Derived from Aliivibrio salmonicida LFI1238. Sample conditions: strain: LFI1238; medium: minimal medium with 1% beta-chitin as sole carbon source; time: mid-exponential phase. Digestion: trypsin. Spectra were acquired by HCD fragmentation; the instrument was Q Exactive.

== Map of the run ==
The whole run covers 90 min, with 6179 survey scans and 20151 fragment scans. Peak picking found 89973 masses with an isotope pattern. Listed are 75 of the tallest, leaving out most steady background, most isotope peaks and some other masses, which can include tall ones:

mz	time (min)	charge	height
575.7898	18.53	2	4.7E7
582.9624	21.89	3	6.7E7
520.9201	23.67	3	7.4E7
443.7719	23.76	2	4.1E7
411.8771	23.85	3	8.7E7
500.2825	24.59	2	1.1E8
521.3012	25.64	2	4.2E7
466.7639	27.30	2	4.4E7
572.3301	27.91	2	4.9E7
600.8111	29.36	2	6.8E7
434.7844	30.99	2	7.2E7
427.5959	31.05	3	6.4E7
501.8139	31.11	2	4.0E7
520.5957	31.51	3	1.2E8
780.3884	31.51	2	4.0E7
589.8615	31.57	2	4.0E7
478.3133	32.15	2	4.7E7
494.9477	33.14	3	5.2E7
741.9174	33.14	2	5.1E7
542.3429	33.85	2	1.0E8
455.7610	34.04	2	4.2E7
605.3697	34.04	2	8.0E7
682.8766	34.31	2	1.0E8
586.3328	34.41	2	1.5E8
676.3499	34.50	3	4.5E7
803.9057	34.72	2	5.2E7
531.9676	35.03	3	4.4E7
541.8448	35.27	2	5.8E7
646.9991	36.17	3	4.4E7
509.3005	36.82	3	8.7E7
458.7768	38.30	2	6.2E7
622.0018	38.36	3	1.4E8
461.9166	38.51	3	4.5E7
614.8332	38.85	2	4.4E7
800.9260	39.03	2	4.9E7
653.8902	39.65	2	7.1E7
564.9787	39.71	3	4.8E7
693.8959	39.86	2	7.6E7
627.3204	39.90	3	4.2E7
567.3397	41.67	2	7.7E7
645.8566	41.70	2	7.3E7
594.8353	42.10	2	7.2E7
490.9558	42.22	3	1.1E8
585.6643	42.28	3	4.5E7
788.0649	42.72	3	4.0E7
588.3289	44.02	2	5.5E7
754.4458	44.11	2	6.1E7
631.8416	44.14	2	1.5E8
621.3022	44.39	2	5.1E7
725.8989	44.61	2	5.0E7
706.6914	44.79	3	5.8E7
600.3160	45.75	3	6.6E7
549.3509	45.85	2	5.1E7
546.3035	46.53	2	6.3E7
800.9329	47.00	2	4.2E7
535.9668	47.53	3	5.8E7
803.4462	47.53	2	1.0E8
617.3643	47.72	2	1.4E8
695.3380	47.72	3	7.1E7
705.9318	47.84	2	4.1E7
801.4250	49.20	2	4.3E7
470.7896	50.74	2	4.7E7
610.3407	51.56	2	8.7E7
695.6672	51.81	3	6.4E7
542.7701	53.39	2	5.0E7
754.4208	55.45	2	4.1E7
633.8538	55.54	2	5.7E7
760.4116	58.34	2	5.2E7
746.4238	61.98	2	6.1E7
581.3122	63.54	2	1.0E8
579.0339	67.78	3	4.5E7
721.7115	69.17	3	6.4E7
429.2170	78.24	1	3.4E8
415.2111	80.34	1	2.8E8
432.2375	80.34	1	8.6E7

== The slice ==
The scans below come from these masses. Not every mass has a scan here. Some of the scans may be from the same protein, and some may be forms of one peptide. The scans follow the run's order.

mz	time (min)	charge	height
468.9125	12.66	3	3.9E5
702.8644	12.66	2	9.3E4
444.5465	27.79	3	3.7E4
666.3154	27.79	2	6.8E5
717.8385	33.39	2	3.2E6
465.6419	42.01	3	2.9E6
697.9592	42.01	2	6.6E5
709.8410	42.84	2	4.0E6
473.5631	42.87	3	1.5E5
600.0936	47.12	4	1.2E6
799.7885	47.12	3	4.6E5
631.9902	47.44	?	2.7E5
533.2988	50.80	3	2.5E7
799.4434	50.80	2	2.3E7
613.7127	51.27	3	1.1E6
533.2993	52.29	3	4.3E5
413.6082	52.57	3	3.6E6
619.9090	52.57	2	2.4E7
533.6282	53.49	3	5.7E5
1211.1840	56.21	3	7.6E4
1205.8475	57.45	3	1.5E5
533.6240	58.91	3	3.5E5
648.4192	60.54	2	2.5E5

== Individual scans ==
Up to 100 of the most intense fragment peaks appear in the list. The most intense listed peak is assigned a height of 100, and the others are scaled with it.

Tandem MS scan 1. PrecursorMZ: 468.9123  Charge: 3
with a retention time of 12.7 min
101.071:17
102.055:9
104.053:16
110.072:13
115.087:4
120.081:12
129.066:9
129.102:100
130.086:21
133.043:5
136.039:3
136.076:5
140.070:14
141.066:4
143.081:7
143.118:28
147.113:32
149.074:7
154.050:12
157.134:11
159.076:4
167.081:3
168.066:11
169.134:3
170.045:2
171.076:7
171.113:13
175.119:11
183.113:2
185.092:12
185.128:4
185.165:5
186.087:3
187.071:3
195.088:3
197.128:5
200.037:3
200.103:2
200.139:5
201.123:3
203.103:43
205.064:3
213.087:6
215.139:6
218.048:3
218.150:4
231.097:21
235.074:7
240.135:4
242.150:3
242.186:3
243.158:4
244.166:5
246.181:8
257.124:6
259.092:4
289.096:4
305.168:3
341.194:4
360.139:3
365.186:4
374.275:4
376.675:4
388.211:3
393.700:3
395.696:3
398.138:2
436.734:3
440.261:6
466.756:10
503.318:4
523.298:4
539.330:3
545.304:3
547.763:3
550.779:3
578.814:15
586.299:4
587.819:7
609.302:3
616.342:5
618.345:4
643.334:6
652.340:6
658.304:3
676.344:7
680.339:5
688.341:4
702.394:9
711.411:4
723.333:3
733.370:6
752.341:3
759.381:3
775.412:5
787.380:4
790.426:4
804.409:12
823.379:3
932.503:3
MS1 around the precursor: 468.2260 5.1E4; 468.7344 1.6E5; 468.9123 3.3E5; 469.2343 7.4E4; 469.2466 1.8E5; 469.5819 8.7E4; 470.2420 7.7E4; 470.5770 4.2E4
Proposed peptide: TEELKADDEKVK - 0.99
Ions assigned:
147.11,y1
246.18,y2
374.28,y3
503.32,y4
618.35,y5
733.37,y6
804.41,y7
932.50,y8
466.76,y8++
523.30,y9++
587.82,y10++
652.34,y11++
231.10,b2
360.14,b3
787.38,b7
129.10,y1-H2O
130.09,y1-NH3
243.16,y4-H2O++
393.70,y7-H2O++
578.81,y10-H2O++
643.33,y11-H2O++
213.09,b2-H2O
203.10,a2
102.06,imm E

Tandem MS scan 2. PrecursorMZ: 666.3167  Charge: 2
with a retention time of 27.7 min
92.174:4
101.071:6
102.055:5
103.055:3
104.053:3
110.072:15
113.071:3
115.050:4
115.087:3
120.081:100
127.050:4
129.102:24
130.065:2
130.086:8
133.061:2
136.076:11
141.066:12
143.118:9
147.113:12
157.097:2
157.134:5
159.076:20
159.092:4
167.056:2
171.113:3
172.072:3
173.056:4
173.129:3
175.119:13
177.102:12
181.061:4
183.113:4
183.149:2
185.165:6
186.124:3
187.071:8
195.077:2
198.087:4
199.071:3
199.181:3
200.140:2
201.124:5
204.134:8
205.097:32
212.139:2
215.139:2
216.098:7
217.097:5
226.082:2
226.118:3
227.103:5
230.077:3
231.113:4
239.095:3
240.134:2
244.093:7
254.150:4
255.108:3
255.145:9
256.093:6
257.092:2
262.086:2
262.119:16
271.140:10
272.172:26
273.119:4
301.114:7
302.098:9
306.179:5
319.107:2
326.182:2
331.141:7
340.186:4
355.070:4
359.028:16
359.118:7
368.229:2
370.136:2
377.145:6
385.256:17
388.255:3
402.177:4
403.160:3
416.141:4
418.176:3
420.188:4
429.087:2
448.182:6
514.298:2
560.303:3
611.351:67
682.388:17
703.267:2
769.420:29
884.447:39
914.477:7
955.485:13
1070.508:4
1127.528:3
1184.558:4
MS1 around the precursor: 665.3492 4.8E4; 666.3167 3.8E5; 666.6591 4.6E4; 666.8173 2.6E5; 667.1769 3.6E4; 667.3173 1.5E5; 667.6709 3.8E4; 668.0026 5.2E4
Proposed peptide: FGGN[+0.9840]ADSAPELPR - 0.99
Ions assigned:
175.12,y1
272.17,y2
385.26,y3
514.30,y4
611.35,y5
682.39,y6
769.42,y7
884.45,y8
955.49,y9
1070.51,y10
1127.53,y11
1184.56,y12
205.10,b2
262.12,b3
377.15,b4
448.18,b5
255.15,y2-NH3
368.23,y3-NH3
703.27,b8-H2O
177.10,a2
420.19,a5
115.05,internal GG
141.07,internal SA-H2O
159.08,internal SA
173.06,internal GN[+0.9840]
187.07,internal N[+0.9840]A
227.10,internal PE
230.08,internal GGN[+0.9840]
244.09,internal GN[+0.9840]A
301.11,internal GGN[+0.9840]A
302.10,internal N[+0.9840]AD
340.19,internal PEL
359.12,internal GN[+0.9840]AD
102.06,imm E
120.08,imm F

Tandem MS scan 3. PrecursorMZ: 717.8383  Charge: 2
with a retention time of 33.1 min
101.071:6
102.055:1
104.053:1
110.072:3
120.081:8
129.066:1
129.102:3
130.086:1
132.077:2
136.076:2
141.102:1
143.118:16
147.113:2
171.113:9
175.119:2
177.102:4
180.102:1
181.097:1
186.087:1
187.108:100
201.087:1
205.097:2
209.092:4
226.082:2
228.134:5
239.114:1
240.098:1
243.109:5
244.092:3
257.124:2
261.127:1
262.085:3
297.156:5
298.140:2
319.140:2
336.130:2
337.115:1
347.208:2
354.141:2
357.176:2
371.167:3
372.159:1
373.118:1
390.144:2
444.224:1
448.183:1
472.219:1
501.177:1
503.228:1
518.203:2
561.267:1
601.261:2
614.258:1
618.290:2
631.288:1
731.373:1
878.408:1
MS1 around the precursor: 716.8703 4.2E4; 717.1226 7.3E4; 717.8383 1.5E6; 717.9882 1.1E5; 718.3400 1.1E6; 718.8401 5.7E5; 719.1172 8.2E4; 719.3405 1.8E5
Proposed peptide: AVGFNELM[+15.9949]NQQPA - 0.99
Ions assigned:
187.11,y2
171.11,b2
228.13,b3
618.29,b6
731.37,b7
878.41,b8
297.16,y3-H2O
298.14,y3-NH3
472.22,b5-NH3
601.26,b6-NH3
143.12,a2
177.10,internal GF-CO
205.10,internal GF
226.08,internal NE-H2O
243.11,internal NQ
244.09,internal NE
257.12,internal QQ
261.13,internal LM[+15.9949]
262.09,internal M[+15.9949]N
319.14,internal GFN
357.18,internal NEL
371.17,internal NQQ
390.14,internal M[+15.9949]NQ
448.18,internal GFNE
503.23,internal LM[+15.9949]NQ
518.20,internal M[+15.9949]NQQ
101.07,imm Q
102.06,imm E
104.05,imm M
120.08,imm F

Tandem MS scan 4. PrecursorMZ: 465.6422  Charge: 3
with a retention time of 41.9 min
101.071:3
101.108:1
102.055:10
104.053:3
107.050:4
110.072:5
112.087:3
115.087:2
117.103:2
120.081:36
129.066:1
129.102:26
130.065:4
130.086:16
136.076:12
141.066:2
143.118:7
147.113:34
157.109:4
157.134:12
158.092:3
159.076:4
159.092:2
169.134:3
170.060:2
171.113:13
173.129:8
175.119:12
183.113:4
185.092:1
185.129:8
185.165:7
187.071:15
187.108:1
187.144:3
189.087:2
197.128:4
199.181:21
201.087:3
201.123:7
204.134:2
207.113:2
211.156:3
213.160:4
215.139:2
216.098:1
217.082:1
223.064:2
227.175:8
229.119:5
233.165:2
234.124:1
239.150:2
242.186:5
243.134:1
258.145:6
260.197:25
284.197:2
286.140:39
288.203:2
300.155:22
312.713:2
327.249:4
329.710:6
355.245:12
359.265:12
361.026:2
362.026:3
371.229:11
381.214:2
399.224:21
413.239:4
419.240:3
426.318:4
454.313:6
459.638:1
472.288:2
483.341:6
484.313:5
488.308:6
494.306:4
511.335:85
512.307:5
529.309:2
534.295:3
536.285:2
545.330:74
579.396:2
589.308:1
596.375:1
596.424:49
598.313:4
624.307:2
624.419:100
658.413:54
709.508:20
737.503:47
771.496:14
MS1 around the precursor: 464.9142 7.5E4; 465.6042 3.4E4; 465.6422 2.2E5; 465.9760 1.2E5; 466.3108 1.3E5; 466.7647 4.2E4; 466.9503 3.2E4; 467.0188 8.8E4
Proposed peptide: RVVVGLLLGEVIK - 0.99
Ions assigned:
147.11,y1
260.20,y2
359.27,y3
488.31,y4
545.33,y5
658.41,y6
329.71,y6++
771.50,y7
355.25,b3
454.31,b4
511.34,b5
624.42,b6
312.71,b6++
737.50,b7
129.10,y1-H2O
130.09,y1-NH3
242.19,y2-H2O
239.15,b2-NH3
120.08,b2-NH3++
494.31,b5-NH3
327.25,a3
426.32,a4
483.34,a5
596.42,a6
709.51,a7
459.64,p-H2O+++
143.12,internal GL-CO
159.08,internal GE-CO
171.11,internal GL
185.17,internal VI-CO
187.07,internal GE
199.18,internal LL-CO
201.12,internal EV-CO
213.16,internal VI
227.18,internal LL
229.12,internal EV
284.20,internal GLL
286.14,internal GEV
300.16,internal LGE
399.22,internal LGEV
413.24,internal LLGE
101.11,imm K
102.06,imm E
112.09,imm R-NH3

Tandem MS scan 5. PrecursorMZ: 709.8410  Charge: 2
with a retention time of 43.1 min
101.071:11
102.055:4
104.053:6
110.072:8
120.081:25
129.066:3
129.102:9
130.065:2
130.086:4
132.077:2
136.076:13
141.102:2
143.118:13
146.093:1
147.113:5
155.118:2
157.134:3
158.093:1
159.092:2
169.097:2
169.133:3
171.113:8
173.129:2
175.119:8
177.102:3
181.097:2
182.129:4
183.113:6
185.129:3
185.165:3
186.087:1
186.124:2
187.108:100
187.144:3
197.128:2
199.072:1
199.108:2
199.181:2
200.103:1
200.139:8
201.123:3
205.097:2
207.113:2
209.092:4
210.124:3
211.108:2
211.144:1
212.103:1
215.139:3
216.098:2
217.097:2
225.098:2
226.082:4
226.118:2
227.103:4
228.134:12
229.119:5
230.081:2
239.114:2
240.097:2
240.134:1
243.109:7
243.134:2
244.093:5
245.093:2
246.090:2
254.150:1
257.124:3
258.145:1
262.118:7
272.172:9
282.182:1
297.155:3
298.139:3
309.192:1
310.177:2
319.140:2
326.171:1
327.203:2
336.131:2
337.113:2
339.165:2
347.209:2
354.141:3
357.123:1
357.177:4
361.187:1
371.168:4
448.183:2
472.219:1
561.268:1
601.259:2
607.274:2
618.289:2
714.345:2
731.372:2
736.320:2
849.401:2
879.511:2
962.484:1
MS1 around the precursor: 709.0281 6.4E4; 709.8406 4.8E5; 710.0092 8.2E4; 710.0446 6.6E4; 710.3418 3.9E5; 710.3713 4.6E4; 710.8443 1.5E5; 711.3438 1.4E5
Compared with scan 3, this peptide measures about 15.99 Da lighter. The peaks in common include scan 3's b2, b3, b6, b7 and y2.
Proposed peptide: AVGFNELMNQQPA - 0.90
Ions assigned:
187.11,y2
171.11,b2
228.13,b3
618.29,b6
731.37,b7
169.10,y2-H2O
297.16,y3-H2O
298.14,y3-NH3
210.12,b3-H2O
472.22,b5-NH3
601.26,b6-NH3
714.35,b7-NH3
143.12,a2
200.14,a3
177.10,internal GF-CO
205.10,internal GF
215.14,internal EL-CO
216.10,internal NE-CO
226.08,internal NE-H2O
226.12,internal QP
243.11,internal NQ
243.13,internal EL
244.09,internal NE
246.09,internal MN
257.12,internal QQ
262.12,internal FN
319.14,internal GFN
339.17,internal NEL-H2O
357.18,internal NEL
371.17,internal NQQ
448.18,internal GFNE
101.07,imm Q
102.06,imm E
104.05,imm M
120.08,imm F

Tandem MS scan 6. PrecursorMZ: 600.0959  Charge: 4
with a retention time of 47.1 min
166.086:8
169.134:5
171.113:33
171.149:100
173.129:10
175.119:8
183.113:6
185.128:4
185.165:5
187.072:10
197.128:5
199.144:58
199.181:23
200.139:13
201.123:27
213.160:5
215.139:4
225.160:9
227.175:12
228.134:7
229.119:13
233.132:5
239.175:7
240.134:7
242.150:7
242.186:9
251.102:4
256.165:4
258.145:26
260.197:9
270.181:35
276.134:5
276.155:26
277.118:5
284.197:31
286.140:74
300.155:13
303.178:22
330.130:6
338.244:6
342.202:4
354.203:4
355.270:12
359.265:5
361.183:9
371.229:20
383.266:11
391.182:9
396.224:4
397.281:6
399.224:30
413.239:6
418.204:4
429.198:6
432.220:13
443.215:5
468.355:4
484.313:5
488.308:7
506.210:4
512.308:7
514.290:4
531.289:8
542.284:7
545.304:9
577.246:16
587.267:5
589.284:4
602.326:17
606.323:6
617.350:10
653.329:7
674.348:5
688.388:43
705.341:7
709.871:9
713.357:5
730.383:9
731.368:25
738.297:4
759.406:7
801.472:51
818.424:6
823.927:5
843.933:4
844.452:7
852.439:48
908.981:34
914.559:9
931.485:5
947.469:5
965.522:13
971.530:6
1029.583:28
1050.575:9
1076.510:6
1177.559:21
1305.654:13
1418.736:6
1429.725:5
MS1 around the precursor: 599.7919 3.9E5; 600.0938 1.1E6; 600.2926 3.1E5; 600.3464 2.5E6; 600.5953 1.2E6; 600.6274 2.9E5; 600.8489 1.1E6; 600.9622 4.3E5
Proposed peptide: VVVGLLLGEVIKTEELKADDEK - 0.99
Ions assigned:
276.16,y2
391.18,y3
506.21,y4
577.25,y5
705.34,y6
818.42,y7
947.47,y8
1076.51,y9
1177.56,y10
589.28,y10++
1305.65,y11
653.33,y11++
1418.74,y12
709.87,y12++
759.41,y13++
823.93,y14++
852.44,y15++
908.98,y16++
606.32,y16+++
965.52,y17++
1050.58,y19++
199.14,b2
258.15,y2-H2O
171.15,a2
256.17,internal VVG
270.18,internal VGL
284.20,internal GLL
286.14,internal GEV
300.16,internal LGE
342.20,internal EVI
371.23,internal ELK
383.27,internal VGLL
397.28,internal GLLL
399.22,internal LGEV
413.24,internal LLGE

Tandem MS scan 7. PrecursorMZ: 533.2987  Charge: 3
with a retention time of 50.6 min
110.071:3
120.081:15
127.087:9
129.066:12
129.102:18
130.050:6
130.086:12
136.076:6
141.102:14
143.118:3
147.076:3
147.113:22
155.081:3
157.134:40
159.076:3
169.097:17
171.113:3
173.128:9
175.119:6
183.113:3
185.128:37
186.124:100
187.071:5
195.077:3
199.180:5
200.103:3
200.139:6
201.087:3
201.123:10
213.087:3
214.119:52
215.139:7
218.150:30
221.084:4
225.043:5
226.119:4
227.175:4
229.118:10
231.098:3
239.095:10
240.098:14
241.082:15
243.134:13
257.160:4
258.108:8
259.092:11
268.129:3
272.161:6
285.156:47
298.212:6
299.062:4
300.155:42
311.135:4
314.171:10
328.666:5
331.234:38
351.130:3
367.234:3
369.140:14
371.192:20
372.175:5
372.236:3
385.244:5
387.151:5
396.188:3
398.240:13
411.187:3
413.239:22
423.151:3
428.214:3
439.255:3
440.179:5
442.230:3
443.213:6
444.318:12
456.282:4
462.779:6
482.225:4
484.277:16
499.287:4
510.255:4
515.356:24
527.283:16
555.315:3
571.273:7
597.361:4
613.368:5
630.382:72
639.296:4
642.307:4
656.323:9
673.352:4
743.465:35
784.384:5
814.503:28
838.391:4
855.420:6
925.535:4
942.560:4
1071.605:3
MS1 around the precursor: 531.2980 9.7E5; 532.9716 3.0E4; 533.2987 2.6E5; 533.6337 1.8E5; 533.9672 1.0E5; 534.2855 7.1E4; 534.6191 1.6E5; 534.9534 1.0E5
Proposed peptide: NVALEEQAIDAILAK - 0.99
Ions assigned:
147.11,y1
218.15,y2
331.23,y3
444.32,y4
515.36,y5
630.38,y6
743.47,y7
372.24,y7++
814.50,y8
942.56,y9
1071.61,y10
214.12,b2
285.16,b3
398.24,b4
527.28,b5
656.32,b6
784.38,b7
855.42,b8
129.10,y1-H2O
130.09,y1-NH3
200.14,y2-H2O
201.12,y2-NH3
925.54,y9-NH3
462.78,y9-H2O++
268.13,b3-NH3
510.26,b5-NH3
639.30,b6-NH3
838.39,b8-NH3
186.12,a2
257.16,a3
499.29,a5
143.12,internal VA-CO
157.13,internal AL-CO
159.08,internal DA-CO
171.11,internal VA
185.13,internal AL
187.07,internal DA
199.18,internal IL-CO
200.10,internal QA
215.14,internal LE-CO
227.18,internal IL
229.12,internal ID
231.10,internal EE-CO
240.10,internal EQ-H2O
241.08,internal EE-H2O
243.13,internal LE
258.11,internal EQ
259.09,internal EE
298.21,internal AIL
300.16,internal AID
314.17,internal ALE
369.14,internal EEQ-H2O
371.19,internal AIDA
372.18,internal LEE
387.15,internal EEQ
413.24,internal VALE
428.21,internal QAID
442.23,internal EQAI
443.21,internal ALEE

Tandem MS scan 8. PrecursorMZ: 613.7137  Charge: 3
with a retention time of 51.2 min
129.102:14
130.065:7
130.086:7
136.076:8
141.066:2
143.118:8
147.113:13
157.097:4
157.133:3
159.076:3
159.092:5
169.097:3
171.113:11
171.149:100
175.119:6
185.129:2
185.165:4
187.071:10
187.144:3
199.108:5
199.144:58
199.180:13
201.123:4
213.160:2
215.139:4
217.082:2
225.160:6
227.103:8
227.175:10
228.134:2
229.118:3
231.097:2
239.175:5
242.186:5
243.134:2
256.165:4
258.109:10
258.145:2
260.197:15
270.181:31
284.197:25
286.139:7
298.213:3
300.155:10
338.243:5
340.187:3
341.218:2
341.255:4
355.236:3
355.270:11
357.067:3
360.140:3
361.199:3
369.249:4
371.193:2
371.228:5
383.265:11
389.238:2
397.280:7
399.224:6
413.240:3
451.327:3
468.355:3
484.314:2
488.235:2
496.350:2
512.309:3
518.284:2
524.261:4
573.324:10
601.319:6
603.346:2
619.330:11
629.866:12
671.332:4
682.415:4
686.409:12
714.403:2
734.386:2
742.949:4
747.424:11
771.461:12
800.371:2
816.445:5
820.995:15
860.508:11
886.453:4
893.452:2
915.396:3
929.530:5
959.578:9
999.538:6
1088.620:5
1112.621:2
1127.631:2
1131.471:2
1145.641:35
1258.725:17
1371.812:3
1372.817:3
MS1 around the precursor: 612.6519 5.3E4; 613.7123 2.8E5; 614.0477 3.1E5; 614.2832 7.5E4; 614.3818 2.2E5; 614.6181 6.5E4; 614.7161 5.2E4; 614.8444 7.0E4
Relative to scan 6, this peptide measures about 558.24 Da lighter. Recurring here: scan 6's b2. Shifted by that mass: scan 6's y7 to 260.20 (y2 here), y8 to 389.24 (y3 here), y9 to 518.28 (y4 here), y10 to 619.33 (y5 here), y11 to 747.42 (y6 here).
Proposed peptide: VVVGLLLGEVIKTEELK - 0.99
Ions assigned:
147.11,y1
260.20,y2
389.24,y3
518.28,y4
619.33,y5
747.42,y6
860.51,y7
959.58,y8
1088.62,y9
1145.64,y10
573.32,y10++
1258.73,y11
629.87,y11++
1371.81,y12
686.41,y12++
742.95,y13++
771.46,y14++
821.00,y15++
199.14,b2
298.21,b3
355.24,b4
129.10,y1-H2O
130.09,y1-NH3
242.19,y2-H2O
371.23,y3-H2O
601.32,y5-H2O
1127.63,y10-H2O
171.15,a2
143.12,internal GL-CO
157.10,internal VG
159.08,internal GE-CO
171.11,internal GL
185.17,internal VI-CO
187.07,internal GE
199.18,internal LL-CO
201.12,internal EV-CO
213.16,internal VI
215.14,internal EL-CO
227.18,internal LL
229.12,internal EV
231.10,internal TE
243.13,internal EL
256.17,internal VVG
270.18,internal VGL
284.20,internal GLL
286.14,internal GEV
300.16,internal LGE
341.26,internal VIK
360.14,internal TEE
369.25,internal VVGL
383.27,internal VGLL
397.28,internal GLLL
399.22,internal LGEV
413.24,internal LLGE
488.24,internal KTEE
1372.82,y12 isotope

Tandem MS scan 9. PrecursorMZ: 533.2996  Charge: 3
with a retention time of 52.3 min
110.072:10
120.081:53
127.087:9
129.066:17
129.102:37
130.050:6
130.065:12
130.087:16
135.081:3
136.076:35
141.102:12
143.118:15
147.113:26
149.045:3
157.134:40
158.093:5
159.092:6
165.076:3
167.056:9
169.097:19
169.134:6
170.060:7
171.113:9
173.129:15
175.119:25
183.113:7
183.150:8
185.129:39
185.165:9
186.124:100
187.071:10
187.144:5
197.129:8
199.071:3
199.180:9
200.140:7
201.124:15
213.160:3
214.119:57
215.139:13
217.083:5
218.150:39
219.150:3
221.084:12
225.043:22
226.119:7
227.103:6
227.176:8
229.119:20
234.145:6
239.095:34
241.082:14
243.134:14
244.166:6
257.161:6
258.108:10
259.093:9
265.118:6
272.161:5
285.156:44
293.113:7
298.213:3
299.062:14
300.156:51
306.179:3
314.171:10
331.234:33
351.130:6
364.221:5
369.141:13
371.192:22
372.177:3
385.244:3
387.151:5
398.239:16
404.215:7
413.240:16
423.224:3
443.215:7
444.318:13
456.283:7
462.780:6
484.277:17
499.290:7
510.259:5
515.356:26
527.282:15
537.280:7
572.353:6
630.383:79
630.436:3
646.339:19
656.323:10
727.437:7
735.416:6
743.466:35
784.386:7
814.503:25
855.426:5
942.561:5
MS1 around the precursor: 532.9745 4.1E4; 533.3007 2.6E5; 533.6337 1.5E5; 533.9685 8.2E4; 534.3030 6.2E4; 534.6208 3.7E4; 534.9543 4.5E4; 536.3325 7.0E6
The same precursor as scan 7, but 2 min later. Recurring here: scan 7's y2, y3, y4, y5, y6, y7, y8 and y9.
Proposed peptide: NVALEEQAIDAILAK - 0.99
Ions assigned:
147.11,y1
218.15,y2
331.23,y3
444.32,y4
515.36,y5
630.38,y6
743.47,y7
814.50,y8
942.56,y9
214.12,b2
285.16,b3
398.24,b4
527.28,b5
656.32,b6
784.39,b7
855.43,b8
129.10,y1-H2O
130.09,y1-NH3
200.14,y2-H2O
201.12,y2-NH3
462.78,y9-H2O++
510.26,b5-NH3
186.12,a2
257.16,a3
499.29,a5
298.21,internal AIL
300.16,internal AID
314.17,internal ALE
369.14,internal EEQ-H2O
371.19,internal AIDA
372.18,internal LEE
387.15,internal EEQ
413.24,internal VALE
443.22,internal ALEE

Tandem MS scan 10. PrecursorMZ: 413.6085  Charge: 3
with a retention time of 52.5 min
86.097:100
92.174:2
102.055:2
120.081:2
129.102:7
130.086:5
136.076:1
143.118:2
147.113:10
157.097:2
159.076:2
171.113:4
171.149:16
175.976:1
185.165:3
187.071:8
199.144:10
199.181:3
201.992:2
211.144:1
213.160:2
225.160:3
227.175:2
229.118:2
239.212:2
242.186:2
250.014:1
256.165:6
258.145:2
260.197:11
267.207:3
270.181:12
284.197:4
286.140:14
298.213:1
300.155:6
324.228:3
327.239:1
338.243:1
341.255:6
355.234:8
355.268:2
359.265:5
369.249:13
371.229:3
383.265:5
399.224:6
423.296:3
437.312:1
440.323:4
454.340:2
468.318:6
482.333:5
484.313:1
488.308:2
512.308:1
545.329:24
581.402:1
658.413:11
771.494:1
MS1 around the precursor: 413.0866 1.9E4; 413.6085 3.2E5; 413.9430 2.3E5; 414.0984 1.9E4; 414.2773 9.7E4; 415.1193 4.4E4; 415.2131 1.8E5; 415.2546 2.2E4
Against scan 4, the neutral mass is about 156.10 Da lighter. Shared peaks include that scan's y1, y2, y3, y4, y5, y6 and y7. Moved by the same mass: scan 4's b3 to 199.14 (b2 here), b4 to 298.21 (b3 here), b5 to 355.23 (b4 here), b6 to 468.32 (b5 here), b7 to 581.40 (b6 here).
Proposed peptide: VVVGLLLGEVIK - 0.99
Ions assigned:
147.11,y1
260.20,y2
359.27,y3
488.31,y4
545.33,y5
658.41,y6
771.49,y7
199.14,b2
298.21,b3
355.23,b4
468.32,b5
581.40,b6
129.10,y1-H2O
130.09,y1-NH3
242.19,y2-H2O
341.26,y3-H2O
171.15,a2
327.24,a4
440.32,a5
143.12,internal GL-CO
157.10,internal VG
159.08,internal GE-CO
171.11,internal GL
185.17,internal VI-CO
187.07,internal GE
199.18,internal LL-CO
213.16,internal VI
227.18,internal LL
229.12,internal EV
256.17,internal VVG
270.18,internal VGL
284.20,internal GLL
286.14,internal GEV
300.16,internal LGE
369.25,internal VVGL
383.27,internal VGLL
399.22,internal LGEV
86.10,imm L/I
102.06,imm E

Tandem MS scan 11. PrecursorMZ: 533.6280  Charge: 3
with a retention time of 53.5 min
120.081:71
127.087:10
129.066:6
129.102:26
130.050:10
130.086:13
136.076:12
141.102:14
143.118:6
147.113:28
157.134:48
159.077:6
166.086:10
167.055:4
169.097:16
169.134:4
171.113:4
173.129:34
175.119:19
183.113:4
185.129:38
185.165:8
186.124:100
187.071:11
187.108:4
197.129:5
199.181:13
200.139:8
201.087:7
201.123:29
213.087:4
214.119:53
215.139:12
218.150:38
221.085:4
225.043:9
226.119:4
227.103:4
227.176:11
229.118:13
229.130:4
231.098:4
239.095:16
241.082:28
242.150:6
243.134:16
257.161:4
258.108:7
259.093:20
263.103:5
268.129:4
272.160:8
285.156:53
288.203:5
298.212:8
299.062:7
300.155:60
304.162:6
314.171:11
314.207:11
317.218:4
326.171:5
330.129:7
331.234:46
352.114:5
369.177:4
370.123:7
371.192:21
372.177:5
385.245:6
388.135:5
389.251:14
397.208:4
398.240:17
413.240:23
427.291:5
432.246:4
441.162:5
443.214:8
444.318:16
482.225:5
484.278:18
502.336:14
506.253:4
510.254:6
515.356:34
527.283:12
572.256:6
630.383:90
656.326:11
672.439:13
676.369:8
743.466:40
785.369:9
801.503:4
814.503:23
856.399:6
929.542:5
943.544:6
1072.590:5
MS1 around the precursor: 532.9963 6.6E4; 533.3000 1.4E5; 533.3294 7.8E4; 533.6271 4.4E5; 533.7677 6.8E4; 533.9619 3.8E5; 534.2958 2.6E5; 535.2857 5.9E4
Against scan 9, the neutral mass is about 0.99 Da heavier. Shared peaks include scan 9's y1, y2, y3, y4, y5, y6, y7 and y8. Moved by the same mass: that scan's b7 to 785.37, b8 to 856.40, y9 to 943.54.
Proposed peptide: NVALEEQ[+0.9840]AIDAILAK - 0.99
Ions assigned:
147.11,y1
218.15,y2
331.23,y3
444.32,y4
515.36,y5
630.38,y6
743.47,y7
814.50,y8
943.54,y9
1072.59,y10
214.12,b2
285.16,b3
398.24,b4
527.28,b5
656.33,b6
785.37,b7
856.40,b8
129.10,y1-H2O
130.09,y1-NH3
200.14,y2-H2O
201.12,y2-NH3
314.21,y3-NH3
427.29,y4-NH3
268.13,b3-NH3
510.25,b5-NH3
186.12,a2
257.16,a3
143.12,internal VA-CO
157.13,internal AL-CO
159.08,internal DA-CO
171.11,internal VA
185.13,internal AL
187.07,internal DA
199.18,internal IL-CO
201.09,internal Q[+0.9840]A
215.14,internal LE-CO
227.18,internal IL
229.12,internal ID
231.10,internal EE-CO
241.08,internal EE-H2O
243.13,internal LE
259.09,internal EE
298.21,internal AIL
300.16,internal AID
314.17,internal ALE
330.13,internal EQ[+0.9840]A
370.12,internal EEQ[+0.9840]-H2O
371.19,internal AIDA
372.18,internal LEE
388.14,internal EEQ[+0.9840]
413.24,internal VALE
443.21,internal ALEE

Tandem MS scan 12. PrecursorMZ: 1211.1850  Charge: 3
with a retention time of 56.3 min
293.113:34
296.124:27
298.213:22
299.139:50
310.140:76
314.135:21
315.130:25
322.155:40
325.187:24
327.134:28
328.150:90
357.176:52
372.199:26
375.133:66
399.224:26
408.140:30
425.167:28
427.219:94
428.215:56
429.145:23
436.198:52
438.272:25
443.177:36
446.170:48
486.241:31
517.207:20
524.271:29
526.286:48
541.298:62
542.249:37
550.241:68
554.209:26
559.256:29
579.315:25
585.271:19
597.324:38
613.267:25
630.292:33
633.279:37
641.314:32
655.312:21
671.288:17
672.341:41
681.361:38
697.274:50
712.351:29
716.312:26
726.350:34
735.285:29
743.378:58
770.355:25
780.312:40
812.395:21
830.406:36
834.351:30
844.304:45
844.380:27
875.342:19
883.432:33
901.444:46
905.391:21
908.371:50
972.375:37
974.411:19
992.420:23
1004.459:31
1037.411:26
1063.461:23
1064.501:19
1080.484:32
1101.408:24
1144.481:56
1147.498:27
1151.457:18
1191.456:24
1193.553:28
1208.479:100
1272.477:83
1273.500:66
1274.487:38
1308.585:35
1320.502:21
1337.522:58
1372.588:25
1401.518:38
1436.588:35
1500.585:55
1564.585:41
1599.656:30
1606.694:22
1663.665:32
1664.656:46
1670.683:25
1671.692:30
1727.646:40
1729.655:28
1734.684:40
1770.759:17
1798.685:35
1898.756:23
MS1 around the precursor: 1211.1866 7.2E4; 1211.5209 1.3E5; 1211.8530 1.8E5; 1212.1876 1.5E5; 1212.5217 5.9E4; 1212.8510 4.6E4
Proposed peptide: ALINEMASAYEDPTEVVAYYEGNEQMM[+31.9898]NNM[+15.9949]R - 0.45; else ALINEMASAYEDPTEVVAYYEGNEQM[+31.9898]MNNM[+15.9949]R - 0.45
The peaks do not settle the modification site.
Ions assigned under the best match:
322.16,y2
436.20,y3
550.24,y4
844.30,y6
972.38,y7
1101.41,y8
1272.48,y10
1401.52,y11
1564.59,y12
1727.65,y13
1798.69,y14
298.21,b3
541.30,b5
672.34,b6
743.38,b7
830.41,b8
901.44,b9
1064.50,b10
1193.55,b11
1308.59,b12
372.20,y3-CH4SO
486.24,y4-CH4SO
780.31,y6-CH4SO
908.37,y7-CH4SO
1037.41,y8-CH4SO
1151.46,y9-CH4SO
1208.48,y10-CH4SO
1337.52,y11-CH4SO
1500.59,y12-CH4SO
1734.68,y14-CH4SO
524.27,b5-NH3
655.31,b6-NH3
726.35,b7-NH3
812.40,b8-H2O
883.43,b9-H2O
296.12,internal DPT-H2O
310.14,internal PTE-H2O
314.14,internal DPT
328.15,internal PTE
357.18,internal INE
375.13,internal NEM
399.22,internal EVVA
408.14,internal YED
427.22,internal PTEV
443.18,internal EDPT
446.17,internal NEMA
526.29,internal PTEVV
597.32,internal PTEVVA

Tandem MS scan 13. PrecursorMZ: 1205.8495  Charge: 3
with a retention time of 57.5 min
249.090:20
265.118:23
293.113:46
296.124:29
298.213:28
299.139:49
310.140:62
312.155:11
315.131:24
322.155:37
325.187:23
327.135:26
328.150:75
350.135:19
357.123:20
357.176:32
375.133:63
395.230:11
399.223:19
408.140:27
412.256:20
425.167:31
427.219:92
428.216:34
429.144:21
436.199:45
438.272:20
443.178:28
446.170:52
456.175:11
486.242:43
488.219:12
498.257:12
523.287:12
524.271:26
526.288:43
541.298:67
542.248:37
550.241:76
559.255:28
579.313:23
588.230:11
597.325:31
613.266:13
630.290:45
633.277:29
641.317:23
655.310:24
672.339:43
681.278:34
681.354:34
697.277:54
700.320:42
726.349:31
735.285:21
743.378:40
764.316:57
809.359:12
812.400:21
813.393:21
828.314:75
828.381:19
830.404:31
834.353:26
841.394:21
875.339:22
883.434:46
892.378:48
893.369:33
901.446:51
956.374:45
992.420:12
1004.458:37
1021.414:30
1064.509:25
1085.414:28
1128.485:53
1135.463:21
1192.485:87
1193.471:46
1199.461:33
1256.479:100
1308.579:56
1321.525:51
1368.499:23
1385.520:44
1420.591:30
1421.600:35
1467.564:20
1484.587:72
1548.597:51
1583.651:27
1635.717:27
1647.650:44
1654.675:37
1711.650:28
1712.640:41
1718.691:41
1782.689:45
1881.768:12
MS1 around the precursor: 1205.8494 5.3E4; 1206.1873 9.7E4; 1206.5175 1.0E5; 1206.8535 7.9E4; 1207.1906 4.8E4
Proposed peptide: ALINEMASAYEDPTEVVAYYEGNEQMM[+15.9949]NNM[+15.9949]R - 0.60; else ALINEMASAYEDPTEVVAYYEGNEQM[+15.9949]MNNM[+15.9949]R - 0.40
The peaks do not settle the modification site.
Ions assigned under the best match:
322.16,y2
436.20,y3
550.24,y4
697.28,y5
828.31,y6
956.37,y7
1085.41,y8
1199.46,y9
1256.48,y10
1385.52,y11
1548.60,y12
1711.65,y13
1782.69,y14
1881.77,y15
298.21,b3
412.26,b4
541.30,b5
672.34,b6
743.38,b7
830.40,b8
901.45,b9
1064.51,b10
1308.58,b12
1635.72,b15
486.24,y4-CH4SO
633.28,y5-CH4SO
764.32,y6-CH4SO
892.38,y7-CH4SO
1021.41,y8-CH4SO
1135.46,y9-CH4SO
1192.49,y10-CH4SO
1321.53,y11-CH4SO
1368.50,y11-NH3
1484.59,y12-CH4SO
1647.65,y13-CH4SO
1718.69,y14-CH4SO
395.23,b4-NH3
523.29,b5-H2O
524.27,b5-NH3
655.31,b6-NH3
726.35,b7-NH3
812.40,b8-H2O
883.43,b9-H2O
310.14,internal PTE-H2O
328.15,internal PTE
350.14,internal YEG
357.12,internal NEM-H2O
357.18,internal INE
375.13,internal NEM
399.22,internal EVVA
408.14,internal YED
427.22,internal PTEV
443.18,internal EDPT
446.17,internal NEMA
456.18,internal YYE
488.22,internal INEM
526.29,internal PTEVV
597.33,internal PTEVVA
1712.64,y13 isotope

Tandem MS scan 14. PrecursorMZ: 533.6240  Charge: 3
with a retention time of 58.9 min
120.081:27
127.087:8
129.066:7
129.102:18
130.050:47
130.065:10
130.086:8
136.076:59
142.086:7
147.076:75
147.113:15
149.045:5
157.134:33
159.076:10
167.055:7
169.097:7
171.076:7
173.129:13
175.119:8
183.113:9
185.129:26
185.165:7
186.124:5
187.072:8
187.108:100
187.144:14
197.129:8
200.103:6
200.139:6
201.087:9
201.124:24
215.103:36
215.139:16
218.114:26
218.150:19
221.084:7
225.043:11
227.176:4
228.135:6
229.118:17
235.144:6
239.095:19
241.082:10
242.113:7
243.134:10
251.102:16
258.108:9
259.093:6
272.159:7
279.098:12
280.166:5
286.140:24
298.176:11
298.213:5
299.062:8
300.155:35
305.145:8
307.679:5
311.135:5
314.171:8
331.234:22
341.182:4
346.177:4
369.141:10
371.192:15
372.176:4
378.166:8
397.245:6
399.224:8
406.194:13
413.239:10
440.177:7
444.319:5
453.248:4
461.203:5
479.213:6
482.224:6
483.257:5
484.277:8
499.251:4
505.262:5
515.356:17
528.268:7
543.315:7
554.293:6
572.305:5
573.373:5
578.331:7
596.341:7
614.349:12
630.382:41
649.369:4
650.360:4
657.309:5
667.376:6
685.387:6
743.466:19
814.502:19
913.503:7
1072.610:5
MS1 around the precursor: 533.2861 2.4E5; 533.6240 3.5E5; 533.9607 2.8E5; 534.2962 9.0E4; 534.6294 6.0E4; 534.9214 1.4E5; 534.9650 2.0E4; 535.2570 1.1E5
Same precursor as scan 11, but 5 min later. A modification may sit on another residue here, which would move the fragments between the two sites. Recurring here: that scan's y1, y2, y3, y4, y5, y6, y7 and y8.
Proposed peptide: N[+0.9840]VALEEQAIDAILAK - 0.98
Ions assigned:
147.11,y1
218.15,y2
331.23,y3
444.32,y4
515.36,y5
630.38,y6
743.47,y7
814.50,y8
215.10,b2
286.14,b3
399.22,b4
528.27,b5
657.31,b6
129.10,y1-H2O
130.09,y1-NH3
200.14,y2-H2O
201.12,y2-NH3
187.11,a2
298.21,internal AIL
300.16,internal AID
314.17,internal ALE
371.19,internal AIDA
372.18,internal LEE
413.24,internal VALE

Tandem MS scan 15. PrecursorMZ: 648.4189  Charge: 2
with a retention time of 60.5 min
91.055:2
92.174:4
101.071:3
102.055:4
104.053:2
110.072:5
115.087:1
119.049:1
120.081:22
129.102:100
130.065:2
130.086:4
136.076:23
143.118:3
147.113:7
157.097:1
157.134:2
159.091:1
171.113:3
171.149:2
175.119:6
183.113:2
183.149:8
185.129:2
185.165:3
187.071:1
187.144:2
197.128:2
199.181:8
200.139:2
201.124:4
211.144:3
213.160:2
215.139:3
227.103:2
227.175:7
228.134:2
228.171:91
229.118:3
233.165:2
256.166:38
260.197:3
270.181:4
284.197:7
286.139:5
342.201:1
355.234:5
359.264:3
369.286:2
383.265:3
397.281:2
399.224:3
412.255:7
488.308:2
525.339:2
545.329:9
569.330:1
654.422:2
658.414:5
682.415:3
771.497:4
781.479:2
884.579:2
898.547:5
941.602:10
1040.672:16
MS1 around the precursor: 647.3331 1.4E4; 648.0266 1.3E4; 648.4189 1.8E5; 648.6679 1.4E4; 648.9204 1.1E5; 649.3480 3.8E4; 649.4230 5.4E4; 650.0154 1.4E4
Against scan 10, this peptide measures about 57.02 Da heavier. Recurring here: that scan's y1, y2, y3, y4, y5, y6 and y7. Moved by the same mass: scan 10's b2 to 256.17, b3 to 355.23, b4 to 412.26, b5 to 525.34.
Proposed peptide: [+57.0215]-VVVGLLLGEVIK - 0.90
Ions assigned:
147.11,y1
260.20,y2
359.26,y3
488.31,y4
545.33,y5
658.41,y6
771.50,y7
884.58,y8
941.60,y9
1040.67,y10
157.10,b1
256.17,b2
355.23,b3
412.26,b4
525.34,b5
130.09,y1-NH3
129.10,a1
228.17,a2
143.12,internal GL-CO
171.11,internal GL
185.17,internal VI-CO
187.07,internal GE
199.18,internal LL-CO
201.12,internal EV-CO
213.16,internal VI
227.18,internal LL
229.12,internal EV
270.18,internal VGL
284.20,internal GLL
286.14,internal GEV
342.20,internal EVI
383.27,internal VGLL
397.28,internal GLLL
399.22,internal LGEV
102.06,imm E

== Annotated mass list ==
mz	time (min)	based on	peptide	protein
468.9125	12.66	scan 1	TEELKADDEKVK	tig
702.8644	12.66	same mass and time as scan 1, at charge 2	TEELKADDEKVK	tig
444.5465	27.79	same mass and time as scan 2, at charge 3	FGGN[+0.9840]ADSAPELPR	tig
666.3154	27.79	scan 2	FGGN[+0.9840]ADSAPELPR	tig
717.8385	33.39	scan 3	AVGFNELM[+15.9949]NQQPA	tig
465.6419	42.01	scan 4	RVVVGLLLGEVIK	tig
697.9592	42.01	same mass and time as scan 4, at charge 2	RVVVGLLLGEVIK	tig
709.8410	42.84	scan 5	AVGFNELMNQQPA	tig
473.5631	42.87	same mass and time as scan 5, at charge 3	AVGFNELMNQQPA	tig
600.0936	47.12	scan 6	VVVGLLLGEVIKTEELKADDEK	tig
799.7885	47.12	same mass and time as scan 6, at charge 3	VVVGLLLGEVIKTEELKADDEK	tig
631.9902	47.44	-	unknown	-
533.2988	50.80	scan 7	NVALEEQAIDAILAK	tig
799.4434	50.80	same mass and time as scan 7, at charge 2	NVALEEQAIDAILAK	tig
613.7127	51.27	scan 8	VVVGLLLGEVIKTEELK	tig
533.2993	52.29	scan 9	NVALEEQAIDAILAK	tig
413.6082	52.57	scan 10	VVVGLLLGEVIK	tig
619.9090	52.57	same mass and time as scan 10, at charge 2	VVVGLLLGEVIK	tig
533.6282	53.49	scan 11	NVALEEQ[+0.9840]AIDAILAK	tig
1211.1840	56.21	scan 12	ALINEMASAYEDPTEVVAYYEGNEQMM[+31.9898]NNM[+15.9949]R (site uncertain)	tig
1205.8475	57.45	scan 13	ALINEMASAYEDPTEVVAYYEGNEQMM[+15.9949]NNM[+15.9949]R (site uncertain)	tig
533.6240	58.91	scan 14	N[+0.9840]VALEEQAIDAILAK	tig
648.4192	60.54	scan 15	[+57.0215]-VVVGLLLGEVIK	tig

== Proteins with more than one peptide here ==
- Scans 1, 2, 3, 4, 5, 6, 7, 8, 9, 10, 11, 12, 13, 14 and 15: 9 peptides of Trigger factor (tig, B6EHK2). These scans cover residues 321-333, 343-413 and 420-432 of its 432 residues.